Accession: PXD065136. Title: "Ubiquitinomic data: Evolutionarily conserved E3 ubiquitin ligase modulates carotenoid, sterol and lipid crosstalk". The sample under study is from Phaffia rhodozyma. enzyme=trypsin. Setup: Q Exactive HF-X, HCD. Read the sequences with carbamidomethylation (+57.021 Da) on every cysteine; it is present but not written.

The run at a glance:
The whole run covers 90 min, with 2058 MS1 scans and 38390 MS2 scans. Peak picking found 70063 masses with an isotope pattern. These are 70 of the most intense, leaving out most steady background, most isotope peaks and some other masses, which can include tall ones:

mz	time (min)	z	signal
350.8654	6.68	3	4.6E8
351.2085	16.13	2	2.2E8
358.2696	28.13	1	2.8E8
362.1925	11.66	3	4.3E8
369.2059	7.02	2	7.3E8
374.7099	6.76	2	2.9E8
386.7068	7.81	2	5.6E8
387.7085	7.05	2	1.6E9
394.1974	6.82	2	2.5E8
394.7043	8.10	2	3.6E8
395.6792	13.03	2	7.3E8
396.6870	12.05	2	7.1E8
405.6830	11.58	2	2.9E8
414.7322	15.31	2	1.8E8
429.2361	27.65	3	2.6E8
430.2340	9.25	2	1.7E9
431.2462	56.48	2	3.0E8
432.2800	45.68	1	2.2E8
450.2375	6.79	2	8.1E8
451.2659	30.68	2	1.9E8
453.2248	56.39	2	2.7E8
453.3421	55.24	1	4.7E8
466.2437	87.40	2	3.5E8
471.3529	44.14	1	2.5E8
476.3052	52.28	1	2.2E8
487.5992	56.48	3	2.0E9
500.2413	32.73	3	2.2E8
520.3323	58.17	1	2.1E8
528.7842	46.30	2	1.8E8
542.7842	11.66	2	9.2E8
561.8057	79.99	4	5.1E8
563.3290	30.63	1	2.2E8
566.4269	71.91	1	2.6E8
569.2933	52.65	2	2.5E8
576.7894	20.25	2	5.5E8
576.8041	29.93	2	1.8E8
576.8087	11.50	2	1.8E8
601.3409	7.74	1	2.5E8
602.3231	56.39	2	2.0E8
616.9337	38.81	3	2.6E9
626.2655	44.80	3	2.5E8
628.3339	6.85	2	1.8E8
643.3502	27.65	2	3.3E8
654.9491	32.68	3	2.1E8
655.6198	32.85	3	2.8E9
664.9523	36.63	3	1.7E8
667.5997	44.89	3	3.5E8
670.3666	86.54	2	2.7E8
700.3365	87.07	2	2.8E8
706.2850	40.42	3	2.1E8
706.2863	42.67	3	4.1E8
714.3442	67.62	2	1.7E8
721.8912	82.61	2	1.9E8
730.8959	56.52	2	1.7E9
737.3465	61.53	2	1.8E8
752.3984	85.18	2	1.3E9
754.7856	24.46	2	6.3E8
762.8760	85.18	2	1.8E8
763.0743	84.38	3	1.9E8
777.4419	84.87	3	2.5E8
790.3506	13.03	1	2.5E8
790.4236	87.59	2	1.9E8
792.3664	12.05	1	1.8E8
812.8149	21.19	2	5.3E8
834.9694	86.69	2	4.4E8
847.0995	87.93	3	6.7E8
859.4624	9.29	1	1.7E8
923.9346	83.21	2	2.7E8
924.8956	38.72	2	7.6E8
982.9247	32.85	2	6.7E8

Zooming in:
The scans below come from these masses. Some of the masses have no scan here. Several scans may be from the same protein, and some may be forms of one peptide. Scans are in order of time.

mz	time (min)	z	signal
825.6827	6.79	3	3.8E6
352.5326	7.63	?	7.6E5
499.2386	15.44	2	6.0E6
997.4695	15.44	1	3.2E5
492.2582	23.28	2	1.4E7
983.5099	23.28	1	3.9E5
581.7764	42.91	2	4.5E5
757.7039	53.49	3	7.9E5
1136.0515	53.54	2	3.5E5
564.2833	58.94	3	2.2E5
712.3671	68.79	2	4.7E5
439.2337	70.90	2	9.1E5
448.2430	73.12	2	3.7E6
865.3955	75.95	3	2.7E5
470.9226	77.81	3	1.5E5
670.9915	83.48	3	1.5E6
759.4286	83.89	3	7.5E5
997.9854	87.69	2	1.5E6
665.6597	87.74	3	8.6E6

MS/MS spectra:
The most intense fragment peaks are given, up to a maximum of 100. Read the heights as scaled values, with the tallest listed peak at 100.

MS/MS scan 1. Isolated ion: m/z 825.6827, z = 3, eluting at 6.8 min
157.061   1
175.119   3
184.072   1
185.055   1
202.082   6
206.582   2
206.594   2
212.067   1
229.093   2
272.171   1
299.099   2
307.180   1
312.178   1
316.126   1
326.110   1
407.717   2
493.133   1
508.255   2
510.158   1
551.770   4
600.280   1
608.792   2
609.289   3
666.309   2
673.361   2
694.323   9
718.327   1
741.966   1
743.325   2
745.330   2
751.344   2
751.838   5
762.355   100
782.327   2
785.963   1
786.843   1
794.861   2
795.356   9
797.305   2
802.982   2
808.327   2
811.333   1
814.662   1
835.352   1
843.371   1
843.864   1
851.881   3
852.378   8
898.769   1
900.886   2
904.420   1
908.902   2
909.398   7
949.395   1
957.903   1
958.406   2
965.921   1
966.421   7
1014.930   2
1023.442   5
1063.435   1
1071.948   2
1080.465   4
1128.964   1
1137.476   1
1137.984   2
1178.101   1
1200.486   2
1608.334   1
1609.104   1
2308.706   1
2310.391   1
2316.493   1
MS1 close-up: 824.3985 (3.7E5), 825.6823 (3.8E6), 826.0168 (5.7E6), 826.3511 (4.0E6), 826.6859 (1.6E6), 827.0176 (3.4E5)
What each peak is:
* 175.12 = y1 +R
* 272.17 = y2 +P
* 307.18 = y5(2+) +ANR
* 407.72 = y7(2+) +SN
* 508.26 = y9(2+) +SN
* 551.77 = y10(2+) +S
* 608.79 = y11(2+) +N
* 694.32 = y13(2+) +GN
* 751.84 = y14(2+) +N[+0.9840]
* 795.36 = y15(2+) +S
* 852.38 = y16(2+) +N
* 909.40 = y17(2+) +N
* 966.42 = y18(2+) +N
* 1023.44 = y19(2+) +N
* 1080.47 = y20(2+) +N
* 1137.48 = y21(2+) +N
* 202.08 = b2 +SN
* 316.13 = b3 +N
* 600.28 = y11-NH3(2+)
* 743.33 = y14-NH3(2+)
* 786.84 = y15-NH3(2+)
* 843.37 = y16-H2O(2+)
* 843.86 = y16-NH3(2+)
* 900.89 = y17-NH3(2+)
* 957.90 = y18-NH3(2+)
* 1014.93 = y19-NH3(2+)
* 1071.95 = y20-NH3(2+)
* 1128.96 = y21-NH3(2+)
* 184.07 = b2-H2O
* 185.06 = b2-NH3
* 299.10 = b3-NH3
* 609.29 = y11(2+) M+1
* 958.41 = y18-NH3(2+) M+1
* 1137.98 = y21(2+) M+1
Sequences that fit:
#1 SNNNNNNNSN[+0.9840]GNNSSNSNANRPR 0.90

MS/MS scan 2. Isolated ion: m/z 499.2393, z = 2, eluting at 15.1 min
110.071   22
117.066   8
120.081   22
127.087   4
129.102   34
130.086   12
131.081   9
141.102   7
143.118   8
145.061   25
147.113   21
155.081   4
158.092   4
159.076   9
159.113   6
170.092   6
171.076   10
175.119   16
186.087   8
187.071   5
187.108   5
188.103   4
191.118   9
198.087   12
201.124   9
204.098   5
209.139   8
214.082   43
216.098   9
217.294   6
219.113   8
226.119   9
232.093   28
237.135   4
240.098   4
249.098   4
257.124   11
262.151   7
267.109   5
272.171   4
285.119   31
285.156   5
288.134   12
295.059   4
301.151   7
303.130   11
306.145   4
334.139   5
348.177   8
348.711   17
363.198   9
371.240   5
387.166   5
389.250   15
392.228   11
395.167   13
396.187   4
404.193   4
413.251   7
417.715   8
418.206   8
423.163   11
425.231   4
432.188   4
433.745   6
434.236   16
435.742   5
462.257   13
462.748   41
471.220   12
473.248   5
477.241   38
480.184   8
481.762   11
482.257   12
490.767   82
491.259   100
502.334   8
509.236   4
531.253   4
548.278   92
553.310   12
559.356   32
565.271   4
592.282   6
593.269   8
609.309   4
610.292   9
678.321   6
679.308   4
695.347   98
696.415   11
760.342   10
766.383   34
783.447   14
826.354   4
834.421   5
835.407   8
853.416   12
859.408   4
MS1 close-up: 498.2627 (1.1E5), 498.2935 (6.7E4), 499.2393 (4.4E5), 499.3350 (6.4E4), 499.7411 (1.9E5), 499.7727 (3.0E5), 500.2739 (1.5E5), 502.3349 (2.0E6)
What each peak is:
* 175.12 = y1 +R
* 262.15 = y2 +S
* 363.20 = y3 +T
* 477.24 = y4 +N
* 548.28 = y5 +A
* 695.35 = y6 +F
* 348.18 = y6(2+)
* 766.38 = y7 +A
* 853.42 = y8 +S
* 145.06 = b2 +SG
* 232.09 = b3 +S
* 303.13 = b4 +A
* 158.09 = y1-NH3
* 531.25 = y5-NH3
* 678.32 = y6-NH3
* 835.41 = y8-H2O
* 418.21 = y8-H2O(2+)
* 214.08 = b3-H2O
* 285.12 = b4-H2O
* 432.19 = b5-H2O
* 117.07 = a2
* 204.10 = a3
* 198.09 = internal GSA-H2O
* 216.10 = internal GSA
* 288.13 = internal SAF-H2O
* 306.15 = internal SAF
* 404.19 = internal AFAN
* 120.08 = imm(F)
Sequences that fit:
#1 SGSAFANTSR 0.99

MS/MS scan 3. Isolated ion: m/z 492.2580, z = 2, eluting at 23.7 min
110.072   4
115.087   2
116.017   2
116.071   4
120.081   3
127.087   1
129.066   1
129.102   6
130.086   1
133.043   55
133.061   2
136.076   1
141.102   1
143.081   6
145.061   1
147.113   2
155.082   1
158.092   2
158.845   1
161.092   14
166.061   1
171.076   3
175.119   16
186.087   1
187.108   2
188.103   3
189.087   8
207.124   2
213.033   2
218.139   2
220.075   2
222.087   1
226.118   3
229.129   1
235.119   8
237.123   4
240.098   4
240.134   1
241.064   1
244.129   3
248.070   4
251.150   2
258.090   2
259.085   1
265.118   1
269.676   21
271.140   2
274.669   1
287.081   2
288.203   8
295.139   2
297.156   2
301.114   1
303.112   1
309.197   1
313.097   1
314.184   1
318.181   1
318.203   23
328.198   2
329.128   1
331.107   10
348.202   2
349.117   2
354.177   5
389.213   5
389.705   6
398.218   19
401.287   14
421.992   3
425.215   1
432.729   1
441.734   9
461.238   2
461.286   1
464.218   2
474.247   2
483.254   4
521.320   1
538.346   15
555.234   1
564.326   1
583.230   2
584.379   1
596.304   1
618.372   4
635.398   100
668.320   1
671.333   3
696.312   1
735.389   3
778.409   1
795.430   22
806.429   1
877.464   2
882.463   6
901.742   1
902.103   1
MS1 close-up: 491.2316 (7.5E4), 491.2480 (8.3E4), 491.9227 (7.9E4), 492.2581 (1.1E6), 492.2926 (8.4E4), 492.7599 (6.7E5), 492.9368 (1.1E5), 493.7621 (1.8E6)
What each peak is:
* 175.12 = y1 +R
* 288.20 = y2 +L
* 401.29 = y3 +L
* 538.35 = y4 +H
* 269.68 = y4(2+)
* 635.40 = y5 +P
* 318.20 = y5(2+)
* 795.43 = y6 +C
* 398.22 = y6(2+)
* 882.46 = y7 +S
* 441.73 = y7(2+)
* 189.09 = b2 +TS
* 349.12 = b3 +C
* 583.23 = b5 +PH
* 696.31 = b6 +L
* 158.09 = y1-NH3
* 521.32 = y4-NH3
* 618.37 = y5-NH3
* 778.41 = y6-NH3
* 389.71 = y6-NH3(2+)
* 432.73 = y7-H2O(2+)
* 171.08 = b2-H2O
* 331.11 = b3-H2O
* 161.09 = a2
* 555.23 = a5
* 668.32 = a6
* 483.25 = precursor-H2O(2+)
* 207.12 = internal PH-CO
* 220.08 = internal SC-CO
* 235.12 = internal PH
* 248.07 = internal SC
* 251.15 = internal HL
* 258.09 = internal CP
* 348.20 = internal PHL
* 461.29 = internal PHLL
* 110.07 = imm(H)
* 133.04 = imm(C(cam))
Sequences that fit:
#1 TSCPHLLR 0.99

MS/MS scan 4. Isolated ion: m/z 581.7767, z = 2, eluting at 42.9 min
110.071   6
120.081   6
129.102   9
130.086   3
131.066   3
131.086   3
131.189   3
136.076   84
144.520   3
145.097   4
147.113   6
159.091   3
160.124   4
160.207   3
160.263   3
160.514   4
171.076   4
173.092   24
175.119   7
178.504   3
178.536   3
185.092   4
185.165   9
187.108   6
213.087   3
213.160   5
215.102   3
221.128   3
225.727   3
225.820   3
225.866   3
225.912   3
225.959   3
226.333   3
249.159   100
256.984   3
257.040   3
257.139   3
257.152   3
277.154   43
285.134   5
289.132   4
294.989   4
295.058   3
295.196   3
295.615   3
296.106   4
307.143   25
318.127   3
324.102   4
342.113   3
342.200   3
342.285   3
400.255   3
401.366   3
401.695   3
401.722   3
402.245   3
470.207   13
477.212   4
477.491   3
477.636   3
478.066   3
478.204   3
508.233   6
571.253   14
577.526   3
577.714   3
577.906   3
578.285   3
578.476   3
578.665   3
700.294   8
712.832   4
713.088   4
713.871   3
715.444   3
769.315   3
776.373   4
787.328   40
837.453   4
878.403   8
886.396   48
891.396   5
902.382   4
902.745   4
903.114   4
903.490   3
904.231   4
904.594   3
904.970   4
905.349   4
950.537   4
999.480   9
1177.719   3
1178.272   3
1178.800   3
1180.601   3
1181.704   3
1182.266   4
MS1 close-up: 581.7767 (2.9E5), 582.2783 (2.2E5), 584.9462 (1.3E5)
What each peak is:
* 147.11 = y1 +K
* 307.14 = y2 +C
* 470.21 = y3 +Y
* 571.25 = y4 +T
* 700.29 = y5 +E
* 787.33 = y6 +S
* 886.40 = y7 +V
* 999.48 = y8 +L
* 277.15 = b2 +YL
* 129.10 = y1-H2O
* 130.09 = y1-NH3
* 289.13 = y2-H2O
* 769.32 = y6-H2O
* 249.16 = a2
* 185.17 = internal LV-CO
* 187.11 = internal VS
* 213.16 = internal LV
* 296.11 = internal YC-CO
* 318.13 = internal SET
* 324.10 = internal YC
* 136.08 = imm(Y)
Sequences that fit:
#1 YLVSETYCK 0.99

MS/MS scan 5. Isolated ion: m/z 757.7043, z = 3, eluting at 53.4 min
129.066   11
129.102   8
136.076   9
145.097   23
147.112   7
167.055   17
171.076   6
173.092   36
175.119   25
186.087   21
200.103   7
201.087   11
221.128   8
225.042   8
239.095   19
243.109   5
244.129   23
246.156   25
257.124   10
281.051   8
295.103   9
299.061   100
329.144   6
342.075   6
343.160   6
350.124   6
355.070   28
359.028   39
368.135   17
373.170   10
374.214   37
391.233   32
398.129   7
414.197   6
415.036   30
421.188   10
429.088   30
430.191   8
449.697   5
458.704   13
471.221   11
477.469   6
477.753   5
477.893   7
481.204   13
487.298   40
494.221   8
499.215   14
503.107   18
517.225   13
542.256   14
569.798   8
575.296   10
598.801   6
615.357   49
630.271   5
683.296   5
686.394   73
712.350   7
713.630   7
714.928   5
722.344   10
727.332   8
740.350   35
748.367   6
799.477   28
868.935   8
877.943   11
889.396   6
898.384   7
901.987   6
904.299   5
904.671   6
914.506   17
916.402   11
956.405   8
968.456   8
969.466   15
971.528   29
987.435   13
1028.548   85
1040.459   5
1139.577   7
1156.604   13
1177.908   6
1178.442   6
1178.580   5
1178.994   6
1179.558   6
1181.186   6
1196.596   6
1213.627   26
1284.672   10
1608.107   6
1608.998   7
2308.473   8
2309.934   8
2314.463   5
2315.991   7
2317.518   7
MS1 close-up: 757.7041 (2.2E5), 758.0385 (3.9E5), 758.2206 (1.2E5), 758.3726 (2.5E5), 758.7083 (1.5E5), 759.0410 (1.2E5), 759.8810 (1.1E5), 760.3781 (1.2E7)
What each peak is:
* 175.12 = y1 +R
* 246.16 = y2 +A
* 374.21 = y3 +Q
* 487.30 = y4 +L
* 615.36 = y5 +Q
* 686.39 = y6 +A
* 799.48 = y7 +L
* 914.51 = y8 +D
* 971.53 = y9 +G
* 1028.55 = y10 +G
* 1156.60 = y11 +Q
* 1213.63 = y12 +G
* 1284.67 = y13 +A
* 877.94 = y19(2+)
* 173.09 = b2 +TA
* 244.13 = b3 +A
* 373.17 = b4 +E
* 430.19 = b5 +G
* 517.23 = b6 +S
* 916.40 = b11
* 987.44 = b12 +A
* 477.75 = y9-NH3(2+)
* 1139.58 = y11-NH3
* 569.80 = y11-H2O(2+)
* 1196.60 = y12-NH3
* 598.80 = y12-NH3(2+)
* 868.94 = y19-H2O(2+)
* 499.22 = b6-H2O
* 683.30 = b8-H2O
* 898.38 = b11-H2O
* 1040.46 = b13-H2O
* 145.10 = a2
* 129.07 = internal AG
* 186.09 = internal GQ
* 200.10 = internal AQ
* 201.09 = internal AE
* 243.11 = internal GQG
* 257.12 = internal AGQ
* 329.14 = internal AAEG
* 343.16 = internal PSSA
* 471.22 = internal PSSAGA
Sequences that fit:
#1 TAAEGSPSSAGAAGQGGDLAQLQAR 0.99

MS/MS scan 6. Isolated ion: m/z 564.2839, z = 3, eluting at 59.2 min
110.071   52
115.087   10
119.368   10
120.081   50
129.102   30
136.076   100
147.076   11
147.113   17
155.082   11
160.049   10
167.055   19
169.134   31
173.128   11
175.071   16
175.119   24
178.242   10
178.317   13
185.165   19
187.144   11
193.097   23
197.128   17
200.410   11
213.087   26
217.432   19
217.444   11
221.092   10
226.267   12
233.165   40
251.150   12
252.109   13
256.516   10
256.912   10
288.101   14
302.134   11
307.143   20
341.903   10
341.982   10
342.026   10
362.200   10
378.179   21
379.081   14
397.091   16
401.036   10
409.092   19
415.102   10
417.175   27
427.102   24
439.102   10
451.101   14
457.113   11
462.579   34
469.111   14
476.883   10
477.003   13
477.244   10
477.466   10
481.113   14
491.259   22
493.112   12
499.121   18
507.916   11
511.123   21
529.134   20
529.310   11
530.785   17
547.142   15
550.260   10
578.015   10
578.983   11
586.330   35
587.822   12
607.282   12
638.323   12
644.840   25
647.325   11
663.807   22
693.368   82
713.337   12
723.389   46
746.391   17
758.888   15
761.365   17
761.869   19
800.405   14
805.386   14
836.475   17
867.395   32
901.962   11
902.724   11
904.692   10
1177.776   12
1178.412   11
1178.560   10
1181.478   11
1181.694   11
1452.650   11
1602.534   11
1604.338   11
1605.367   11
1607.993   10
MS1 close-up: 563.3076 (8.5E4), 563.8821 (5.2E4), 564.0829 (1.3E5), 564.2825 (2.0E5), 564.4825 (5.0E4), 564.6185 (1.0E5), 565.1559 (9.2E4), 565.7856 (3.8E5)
What each peak is:
* 175.12 = y1 +R
* 529.31 = y5
* 586.33 = y6 +G
* 723.39 = y7 +H
* 362.20 = y7(2+)
* 836.48 = y8 +L
* 530.79 = y10(2+) +SH
* 644.84 = y12(2+) +DL
* 693.37 = y13(2+) +P
* 462.58 = y13(3+)
* 758.89 = y14(2+) +M
* 175.07 = b2 +SS
* 288.10 = b3-H2O
* 147.08 = a2
* 550.26 = internal PDLSH
* 110.07 = imm(H)
Sequences that fit:
#1 SSMPDLSHLHGPAVSR 0.99

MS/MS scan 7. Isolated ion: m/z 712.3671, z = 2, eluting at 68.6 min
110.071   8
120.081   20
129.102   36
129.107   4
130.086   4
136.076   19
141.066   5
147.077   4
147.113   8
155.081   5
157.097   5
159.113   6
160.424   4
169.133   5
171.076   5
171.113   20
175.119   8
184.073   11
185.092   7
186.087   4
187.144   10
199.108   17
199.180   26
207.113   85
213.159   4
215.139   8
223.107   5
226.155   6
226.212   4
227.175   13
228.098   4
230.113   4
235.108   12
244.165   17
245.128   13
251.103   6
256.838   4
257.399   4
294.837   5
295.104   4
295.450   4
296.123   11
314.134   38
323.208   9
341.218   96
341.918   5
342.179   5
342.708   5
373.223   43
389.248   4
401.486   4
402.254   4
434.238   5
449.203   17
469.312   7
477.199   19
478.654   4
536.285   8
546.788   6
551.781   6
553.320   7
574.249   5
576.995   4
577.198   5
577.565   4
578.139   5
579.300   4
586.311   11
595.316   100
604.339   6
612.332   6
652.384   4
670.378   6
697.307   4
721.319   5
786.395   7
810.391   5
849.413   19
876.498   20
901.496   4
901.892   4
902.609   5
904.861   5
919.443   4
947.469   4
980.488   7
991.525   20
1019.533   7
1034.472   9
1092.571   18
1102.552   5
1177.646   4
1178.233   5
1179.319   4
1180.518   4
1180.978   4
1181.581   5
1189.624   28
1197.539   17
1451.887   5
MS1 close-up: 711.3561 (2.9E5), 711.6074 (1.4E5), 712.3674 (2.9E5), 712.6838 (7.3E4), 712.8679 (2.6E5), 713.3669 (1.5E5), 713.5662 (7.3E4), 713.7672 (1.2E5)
What each peak is: nothing assigned
Sequences that fit: unidentified

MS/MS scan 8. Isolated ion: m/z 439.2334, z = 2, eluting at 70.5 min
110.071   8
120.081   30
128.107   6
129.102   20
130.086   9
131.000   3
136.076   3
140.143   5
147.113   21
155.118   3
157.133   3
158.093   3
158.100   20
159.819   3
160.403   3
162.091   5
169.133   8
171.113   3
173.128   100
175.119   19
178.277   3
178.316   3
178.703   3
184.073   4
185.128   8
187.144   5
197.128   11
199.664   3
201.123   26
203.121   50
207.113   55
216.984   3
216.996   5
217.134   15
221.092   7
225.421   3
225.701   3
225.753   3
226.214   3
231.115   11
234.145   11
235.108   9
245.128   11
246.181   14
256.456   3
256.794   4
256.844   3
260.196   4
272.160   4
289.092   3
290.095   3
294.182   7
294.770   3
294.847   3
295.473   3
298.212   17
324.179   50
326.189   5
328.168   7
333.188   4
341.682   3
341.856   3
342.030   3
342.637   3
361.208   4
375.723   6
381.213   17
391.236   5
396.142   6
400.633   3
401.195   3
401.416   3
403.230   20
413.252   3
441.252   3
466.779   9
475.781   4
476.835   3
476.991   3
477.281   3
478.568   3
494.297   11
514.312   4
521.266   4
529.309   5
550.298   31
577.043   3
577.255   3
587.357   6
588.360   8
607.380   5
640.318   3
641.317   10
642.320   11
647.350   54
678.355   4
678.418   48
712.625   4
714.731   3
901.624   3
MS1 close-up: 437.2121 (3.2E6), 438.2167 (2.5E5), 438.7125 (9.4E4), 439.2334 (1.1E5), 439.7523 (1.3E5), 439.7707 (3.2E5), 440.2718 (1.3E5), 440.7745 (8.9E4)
What each peak is:
* 175.12 = y1 +R
* 403.23 = y3 +LD
* 550.30 = y4 +F
* 647.35 = y5 +P
* 324.18 = y5(2+)
* 231.12 = b2 +MV
* 328.17 = b3 +P
* 158.09 = y1-NH3
* 203.12 = a2
* 120.08 = imm(F)
Sequences that fit:
#1 MVPFLDR 0.90
Likely co-fragmented peptide: TVALLFSK/2 at m/z 439.77, with y1 147.11, b2 201.12, y2 234.15, b3 272.16, y3 381.21, y4 494.30, y5 607.38, y6 678.42

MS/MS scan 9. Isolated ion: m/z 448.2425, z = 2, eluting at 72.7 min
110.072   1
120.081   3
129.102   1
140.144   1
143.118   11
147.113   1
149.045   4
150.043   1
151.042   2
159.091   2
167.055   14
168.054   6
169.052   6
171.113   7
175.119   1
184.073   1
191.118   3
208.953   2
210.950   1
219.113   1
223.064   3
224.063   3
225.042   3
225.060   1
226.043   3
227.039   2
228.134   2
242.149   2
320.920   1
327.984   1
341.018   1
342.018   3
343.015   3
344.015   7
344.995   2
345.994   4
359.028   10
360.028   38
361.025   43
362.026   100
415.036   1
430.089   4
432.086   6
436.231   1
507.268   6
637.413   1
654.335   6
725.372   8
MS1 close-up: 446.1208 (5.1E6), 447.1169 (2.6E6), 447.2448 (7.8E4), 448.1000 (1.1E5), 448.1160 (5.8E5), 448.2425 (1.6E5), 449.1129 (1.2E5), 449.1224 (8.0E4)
What each peak is:
* 175.12 = y1 +R
* 436.23 = y3 +NF
* 507.27 = y4 +A
* 654.34 = y5 +F
* 725.37 = y6 +A
* 171.11 = b2 +GL
* 242.15 = b3 +A
* 143.12 = a2
* 120.08 = imm(F)
Sequences that fit:
#1 GLAFANFR 0.90

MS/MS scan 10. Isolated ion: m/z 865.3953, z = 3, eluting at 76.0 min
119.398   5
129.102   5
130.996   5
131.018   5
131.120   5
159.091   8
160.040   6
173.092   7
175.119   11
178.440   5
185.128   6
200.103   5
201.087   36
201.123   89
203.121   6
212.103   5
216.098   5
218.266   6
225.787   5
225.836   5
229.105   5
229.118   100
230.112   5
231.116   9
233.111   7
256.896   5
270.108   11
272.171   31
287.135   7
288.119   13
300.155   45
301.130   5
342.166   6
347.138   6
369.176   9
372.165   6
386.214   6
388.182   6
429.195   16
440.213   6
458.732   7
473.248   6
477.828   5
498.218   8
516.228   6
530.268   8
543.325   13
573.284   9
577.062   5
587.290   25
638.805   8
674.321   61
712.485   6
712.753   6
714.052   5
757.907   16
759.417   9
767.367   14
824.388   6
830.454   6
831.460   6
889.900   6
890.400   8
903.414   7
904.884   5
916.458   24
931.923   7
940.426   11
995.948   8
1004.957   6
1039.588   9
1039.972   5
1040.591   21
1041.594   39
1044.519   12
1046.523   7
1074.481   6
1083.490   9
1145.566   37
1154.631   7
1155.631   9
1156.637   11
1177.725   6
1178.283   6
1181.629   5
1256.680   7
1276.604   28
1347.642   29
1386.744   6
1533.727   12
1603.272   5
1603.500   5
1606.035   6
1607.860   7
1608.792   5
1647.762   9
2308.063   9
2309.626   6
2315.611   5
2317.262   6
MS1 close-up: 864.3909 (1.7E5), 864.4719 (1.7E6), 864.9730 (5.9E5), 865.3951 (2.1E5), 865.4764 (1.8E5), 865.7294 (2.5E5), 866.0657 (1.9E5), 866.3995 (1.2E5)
What each peak is:
* 175.12 = y1 +R
* 272.17 = y2 +P
* 386.21 = y3 +N
* 473.25 = y4 +S
* 530.27 = y5 +G
* 587.29 = y6 +G
* 674.32 = y7 +S
* 916.46 = y8 +K[+114.0429]
* 458.73 = y8(2+)
* 1044.52 = y9 +Q
* 1145.57 = y10 +T
* 573.28 = y10(2+)
* 1276.60 = y11 +M
* 638.81 = y11(2+)
* 1347.64 = y12 +A
* 1533.73 = y13 +W
* 767.37 = y13(2+)
* 1647.76 = y14 +N
* 824.39 = y14(2+)
* 889.90 = y15(2+) +M
* 940.43 = y16(2+) +T
* 1039.97 = y18(2+) +AQ
* 1083.49 = y19(2+) +S
* 229.12 = b2 +DL
* 300.16 = b3 +A
* 429.20 = b4 +E
* 516.23 = b5 +S
* 931.92 = y16-NH3(2+)
* 1074.48 = y19-H2O(2+)
* 498.22 = b5-H2O
* 201.12 = a2
* 173.09 = internal AE-CO
* 185.13 = internal LA
* 200.10 = internal AQ
* 201.09 = internal AE
* 212.10 = internal NP
* 230.11 = internal QT
* 270.11 = internal AES-H2O
* 287.14 = internal SAQ
* 288.12 = internal AES
* 301.13 = internal NW
* 347.14 = internal TMN
* 372.17 = internal NWA
* 388.18 = internal SAQT
* 159.09 = imm(W)
* 890.40 = y15(2+) M+1
Sequences that fit:
#1 DLAESAQTMNWAMTQK[+114.0429]SGGSNPR 0.99

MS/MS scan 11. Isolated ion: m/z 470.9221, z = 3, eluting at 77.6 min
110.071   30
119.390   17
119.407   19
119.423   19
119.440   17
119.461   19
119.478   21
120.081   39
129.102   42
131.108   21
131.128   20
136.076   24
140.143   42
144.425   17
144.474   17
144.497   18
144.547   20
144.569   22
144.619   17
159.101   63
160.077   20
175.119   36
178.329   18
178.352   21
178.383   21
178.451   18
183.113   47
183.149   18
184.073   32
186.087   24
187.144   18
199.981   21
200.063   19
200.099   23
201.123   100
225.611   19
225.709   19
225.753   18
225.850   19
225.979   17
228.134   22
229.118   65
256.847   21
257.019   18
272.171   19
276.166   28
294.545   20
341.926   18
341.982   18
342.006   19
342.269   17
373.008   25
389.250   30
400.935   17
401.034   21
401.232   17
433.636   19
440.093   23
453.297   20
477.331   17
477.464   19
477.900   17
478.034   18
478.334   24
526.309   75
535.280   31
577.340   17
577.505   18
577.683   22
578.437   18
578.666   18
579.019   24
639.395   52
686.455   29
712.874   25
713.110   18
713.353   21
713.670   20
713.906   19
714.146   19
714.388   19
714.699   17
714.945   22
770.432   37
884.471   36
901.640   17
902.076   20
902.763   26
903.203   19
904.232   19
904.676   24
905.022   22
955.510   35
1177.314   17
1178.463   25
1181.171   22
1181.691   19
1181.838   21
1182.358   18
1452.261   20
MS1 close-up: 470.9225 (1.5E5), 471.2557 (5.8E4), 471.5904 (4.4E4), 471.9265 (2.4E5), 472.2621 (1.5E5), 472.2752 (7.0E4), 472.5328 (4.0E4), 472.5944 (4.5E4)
What each peak is:
* 175.12 = y1 +R
* 276.17 = y2 +T
* 389.25 = y3 +I
* 526.31 = y4 +H
* 639.40 = y5 +L
* 770.43 = y6 +M
* 884.47 = y7 +N
* 955.51 = y8 +A
* 535.28 = y9(2+) +N
* 229.12 = b2 +ID
* 201.12 = a2
* 110.07 = imm(H)
Sequences that fit:
#1 IDLNANMLHITR 0.99

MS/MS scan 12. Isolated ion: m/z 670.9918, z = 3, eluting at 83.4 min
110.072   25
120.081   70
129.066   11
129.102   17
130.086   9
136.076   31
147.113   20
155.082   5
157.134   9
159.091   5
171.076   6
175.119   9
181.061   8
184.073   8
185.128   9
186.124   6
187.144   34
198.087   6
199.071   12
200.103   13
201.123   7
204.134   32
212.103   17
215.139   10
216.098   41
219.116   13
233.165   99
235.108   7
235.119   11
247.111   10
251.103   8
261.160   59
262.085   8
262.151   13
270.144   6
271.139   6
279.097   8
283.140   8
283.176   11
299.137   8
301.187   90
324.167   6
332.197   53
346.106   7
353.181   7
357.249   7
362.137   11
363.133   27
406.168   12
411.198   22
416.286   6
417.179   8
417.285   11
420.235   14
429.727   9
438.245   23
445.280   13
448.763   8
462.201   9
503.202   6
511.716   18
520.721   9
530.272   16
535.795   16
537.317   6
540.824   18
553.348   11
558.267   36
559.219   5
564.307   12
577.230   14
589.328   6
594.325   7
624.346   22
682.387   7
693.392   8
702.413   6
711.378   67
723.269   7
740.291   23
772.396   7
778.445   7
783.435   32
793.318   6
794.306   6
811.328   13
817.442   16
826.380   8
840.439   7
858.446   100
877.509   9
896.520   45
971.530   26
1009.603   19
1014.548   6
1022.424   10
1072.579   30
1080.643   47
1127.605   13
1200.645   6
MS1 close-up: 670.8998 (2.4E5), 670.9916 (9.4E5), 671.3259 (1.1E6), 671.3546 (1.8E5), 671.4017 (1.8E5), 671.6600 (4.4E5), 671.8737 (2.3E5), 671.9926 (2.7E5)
What each peak is:
* 147.11 = y1 +K
* 204.13 = y2 +G
* 301.19 = y3 +P
* 438.25 = y4 +H
* 537.32 = y5 +V
* 624.35 = y6 +S
* 711.38 = y7 +S
* 858.45 = y8 +F
* 429.73 = y8(2+)
* 971.53 = y9 +L
* 1072.58 = y10 +T
* 1200.65 = y11 +Q
* 216.10 = b2 +TN
* 363.13 = b3 +M[+15.9949]
* 462.20 = b4 +V
* 577.23 = b5 +D
* 740.29 = b6 +Y
* 811.33 = b7 +A
* 129.10 = y1-H2O
* 130.09 = y1-NH3
* 186.12 = y2-H2O
* 283.18 = y3-H2O
* 420.24 = y4-H2O
* 840.44 = y8-H2O
* 198.09 = b2-H2O
* 199.07 = b2-NH3
* 299.14 = b3-CH4SO
* 346.11 = b3-NH3
* 559.22 = b5-H2O
* 723.27 = b6-NH3
* 793.32 = b7-H2O
* 794.31 = b7-NH3
* 1022.42 = b9-H2O
* 155.08 = internal PG
* 187.14 = internal TL-CO
* 200.10 = internal AQ
* 215.14 = internal TL
* 219.12 = internal M[+15.9949]V-CO
* 235.11 = internal YA
* 235.12 = internal HP
* 247.11 = internal M[+15.9949]V
* 251.10 = internal DY-CO
* 262.09 = internal NM[+15.9949]
* 279.10 = internal DY
* 324.17 = internal SVH
* 362.14 = internal M[+15.9949]VD
* 411.20 = internal SSVH
* 110.07 = imm(H)
* 120.08 = imm(F)
* 136.08 = imm(Y)
Sequences that fit:
#1 TNM[+15.9949]VDYAQTLFSSVHPGK 0.99
Likely co-fragmented peptide: FIAILTEHLVGK/2 at m/z 670.90, with b2 261.16, b3 332.20, y4 416.29, b4 445.28, y5 553.35, y6 682.39, y7 783.44, y8 896.52, y9 1009.60, y10 1080.64

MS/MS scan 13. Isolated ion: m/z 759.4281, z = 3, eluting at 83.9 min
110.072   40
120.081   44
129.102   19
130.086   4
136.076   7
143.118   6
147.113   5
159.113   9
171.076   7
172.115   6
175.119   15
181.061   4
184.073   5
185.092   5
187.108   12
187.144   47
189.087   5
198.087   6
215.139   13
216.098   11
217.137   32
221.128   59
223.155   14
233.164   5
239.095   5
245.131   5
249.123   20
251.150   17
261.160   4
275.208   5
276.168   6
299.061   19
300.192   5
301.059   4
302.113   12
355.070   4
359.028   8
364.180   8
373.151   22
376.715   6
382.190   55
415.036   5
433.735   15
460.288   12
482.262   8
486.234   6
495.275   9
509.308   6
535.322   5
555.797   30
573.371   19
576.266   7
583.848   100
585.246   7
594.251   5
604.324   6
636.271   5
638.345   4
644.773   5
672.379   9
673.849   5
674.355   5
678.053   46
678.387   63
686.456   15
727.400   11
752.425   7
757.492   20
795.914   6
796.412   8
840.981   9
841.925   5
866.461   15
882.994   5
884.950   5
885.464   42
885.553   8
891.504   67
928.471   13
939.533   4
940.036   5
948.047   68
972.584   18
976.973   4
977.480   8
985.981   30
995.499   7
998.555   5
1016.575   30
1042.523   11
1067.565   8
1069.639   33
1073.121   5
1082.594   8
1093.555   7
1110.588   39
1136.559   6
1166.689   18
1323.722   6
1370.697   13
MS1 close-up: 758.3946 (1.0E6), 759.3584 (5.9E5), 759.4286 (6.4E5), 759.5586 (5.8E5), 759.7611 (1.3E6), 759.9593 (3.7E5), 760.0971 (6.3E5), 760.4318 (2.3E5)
What each peak is:
* 175.12 = y1 +R
* 276.17 = y2 +T
* 460.29 = y4 +AI
* 573.37 = y5 +L
* 686.46 = y6 +I
* 757.49 = y7 +A
* 885.55 = y8 +Q
* 972.58 = y9 +S
* 1069.64 = y10 +P
* 535.32 = y10(2+)
* 1166.69 = y11 +P
* 583.85 = y11(2+)
* 840.98 = y15(2+)
* 891.50 = y16(2+) +T
* 948.05 = y17(2+) +I
* 1016.58 = y18(2+) +H
* 678.05 = y18(3+)
* 1073.12 = y19(2+) +L
* 245.13 = b2 +ML
* 382.19 = b3 +H
* 495.28 = b4 +I
* 752.43 = b6 +TR
* 376.72 = b6(2+)
* 1110.59 = b9 +PFN
* 555.80 = b9(2+)
* 604.32 = b10(2+) +P
* 795.91 = b14(2+)
* 882.99 = y16-NH3(2+)
* 939.53 = y17-NH3(2+)
* 364.18 = b3-H2O
* 1093.56 = b9-NH3
* 217.14 = a2
* 1082.59 = a9
* 185.09 = internal PS
* 187.14 = internal IT-CO
* 198.09 = internal SQ-H2O
* 215.14 = internal IT
* 216.10 = internal SQ
* 223.16 = internal LH-CO
* 251.15 = internal LH
* 110.07 = imm(H)
* 120.08 = imm(F)
* 678.39 = y18(3+) M+1
* 796.41 = b14(2+) M+1
* 940.04 = y17-NH3(2+) M+1
Sequences that fit:
#1 MLHITRPFNPPSQAILAITR 0.99

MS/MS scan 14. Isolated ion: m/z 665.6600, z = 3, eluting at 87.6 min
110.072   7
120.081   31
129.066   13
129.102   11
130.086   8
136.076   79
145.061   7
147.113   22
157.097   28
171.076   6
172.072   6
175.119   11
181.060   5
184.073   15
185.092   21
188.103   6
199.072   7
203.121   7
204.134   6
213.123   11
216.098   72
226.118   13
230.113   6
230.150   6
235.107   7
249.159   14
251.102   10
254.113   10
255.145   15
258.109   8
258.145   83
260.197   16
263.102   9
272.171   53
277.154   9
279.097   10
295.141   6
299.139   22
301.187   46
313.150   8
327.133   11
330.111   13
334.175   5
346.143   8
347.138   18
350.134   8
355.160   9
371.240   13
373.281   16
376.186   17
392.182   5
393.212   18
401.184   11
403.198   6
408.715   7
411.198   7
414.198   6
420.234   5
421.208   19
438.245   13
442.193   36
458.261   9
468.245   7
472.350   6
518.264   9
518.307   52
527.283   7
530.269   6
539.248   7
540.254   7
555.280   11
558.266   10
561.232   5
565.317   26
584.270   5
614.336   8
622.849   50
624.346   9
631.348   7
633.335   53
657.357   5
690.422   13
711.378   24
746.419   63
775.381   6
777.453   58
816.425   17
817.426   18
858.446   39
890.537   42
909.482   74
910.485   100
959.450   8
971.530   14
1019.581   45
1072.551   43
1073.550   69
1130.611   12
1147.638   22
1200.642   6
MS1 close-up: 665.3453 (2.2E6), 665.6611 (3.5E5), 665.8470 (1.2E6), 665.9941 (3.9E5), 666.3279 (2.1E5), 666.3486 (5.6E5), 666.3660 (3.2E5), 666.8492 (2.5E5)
Relative to scan 12, this peptide measures about 16.00 Da lighter. Recurring here: scan 12's y2, y3, y4, y6, y7, y8, y9 and y11. Moved by the same mass: that scan's b3 to 347.14, b5 to 561.23.
What each peak is:
* 147.11 = y1 +K
* 204.13 = y2 +G
* 301.19 = y3 +P
* 438.25 = y4 +H
* 624.35 = y6 +SV
* 711.38 = y7 +S
* 858.45 = y8 +F
* 971.53 = y9 +L
* 1200.64 = y11 +QT
* 775.38 = y14(2+) +DYA
* 216.10 = b2 +TN
* 347.14 = b3 +M
* 561.23 = b5 +VD
* 129.10 = y1-H2O
* 130.09 = y1-NH3
* 420.23 = y4-H2O
* 199.07 = b2-NH3
* 330.11 = b3-NH3
* 188.10 = a2
* 346.14 = internal MVD
* 350.13 = internal DYA
* 411.20 = internal SSVH
* 421.21 = internal FSSV
* 110.07 = imm(H)
* 120.08 = imm(F)
* 136.08 = imm(Y)
Sequences that fit:
#1 TNMVDYAQTLFSSVHPGK 0.99

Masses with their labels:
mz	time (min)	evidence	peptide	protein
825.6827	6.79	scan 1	SNNNNNNNSN[+0.9840]GNNSSNSNANRPR	INT6
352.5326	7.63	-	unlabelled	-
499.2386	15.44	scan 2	SGSAFANTSR	INT6
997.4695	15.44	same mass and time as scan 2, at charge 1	SGSAFANTSR	INT6
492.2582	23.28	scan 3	TSCPHLLR	INT6
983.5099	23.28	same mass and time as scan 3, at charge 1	TSCPHLLR	INT6
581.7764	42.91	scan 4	YLVSETYCK	INT6
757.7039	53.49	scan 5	TAAEGSPSSAGAAGQGGDLAQLQAR	INT6
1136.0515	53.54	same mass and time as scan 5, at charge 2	TAAEGSPSSAGAAGQGGDLAQLQAR	INT6
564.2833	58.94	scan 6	SSMPDLSHLHGPAVSR	mRNA cleavage and polyadenylation factor I complex, subunit RNA15 (A0A0F7SJN8)
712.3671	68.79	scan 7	unlabelled	-
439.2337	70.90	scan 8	MVPFLDR	INT6
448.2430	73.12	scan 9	GLAFANFR	mRNA cleavage and polyadenylation factor I complex, subunit RNA15 (A0A0F7SJN8)
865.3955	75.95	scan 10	DLAESAQTMNWAMTQK[+114.0429]SGGSNPR	INT6
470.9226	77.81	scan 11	IDLNANMLHITR	INT6
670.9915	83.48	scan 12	TNM[+15.9949]VDYAQTLFSSVHPGK	INT6
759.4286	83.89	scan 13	MLHITRPFNPPSQAILAITR	INT6
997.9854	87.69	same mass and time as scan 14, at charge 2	TNMVDYAQTLFSSVHPGK	INT6
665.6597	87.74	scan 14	TNMVDYAQTLFSSVHPGK	INT6

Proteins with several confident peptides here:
- Scans 1, 2, 3, 4, 5, 8, 10, 11, 12, 13 and 14: 10 peptides of Eukaryotic translation initiation factor 3 subunit E (INT6, A0A0F7SUJ9, Phaffia rhodozyma). These scans cover residues 10-16, 50-67, 200-234, 270-277, 372-380, 418-466 and 470-492 of its 508 residues.
- Scans 6 and 9: 2 peptides of mRNA cleavage and polyadenylation factor I complex, subunit RNA15 (A0A0F7SJN8, Phaffia rhodozyma). These scans cover residues 135-142 and 452-467 of its 628 residues.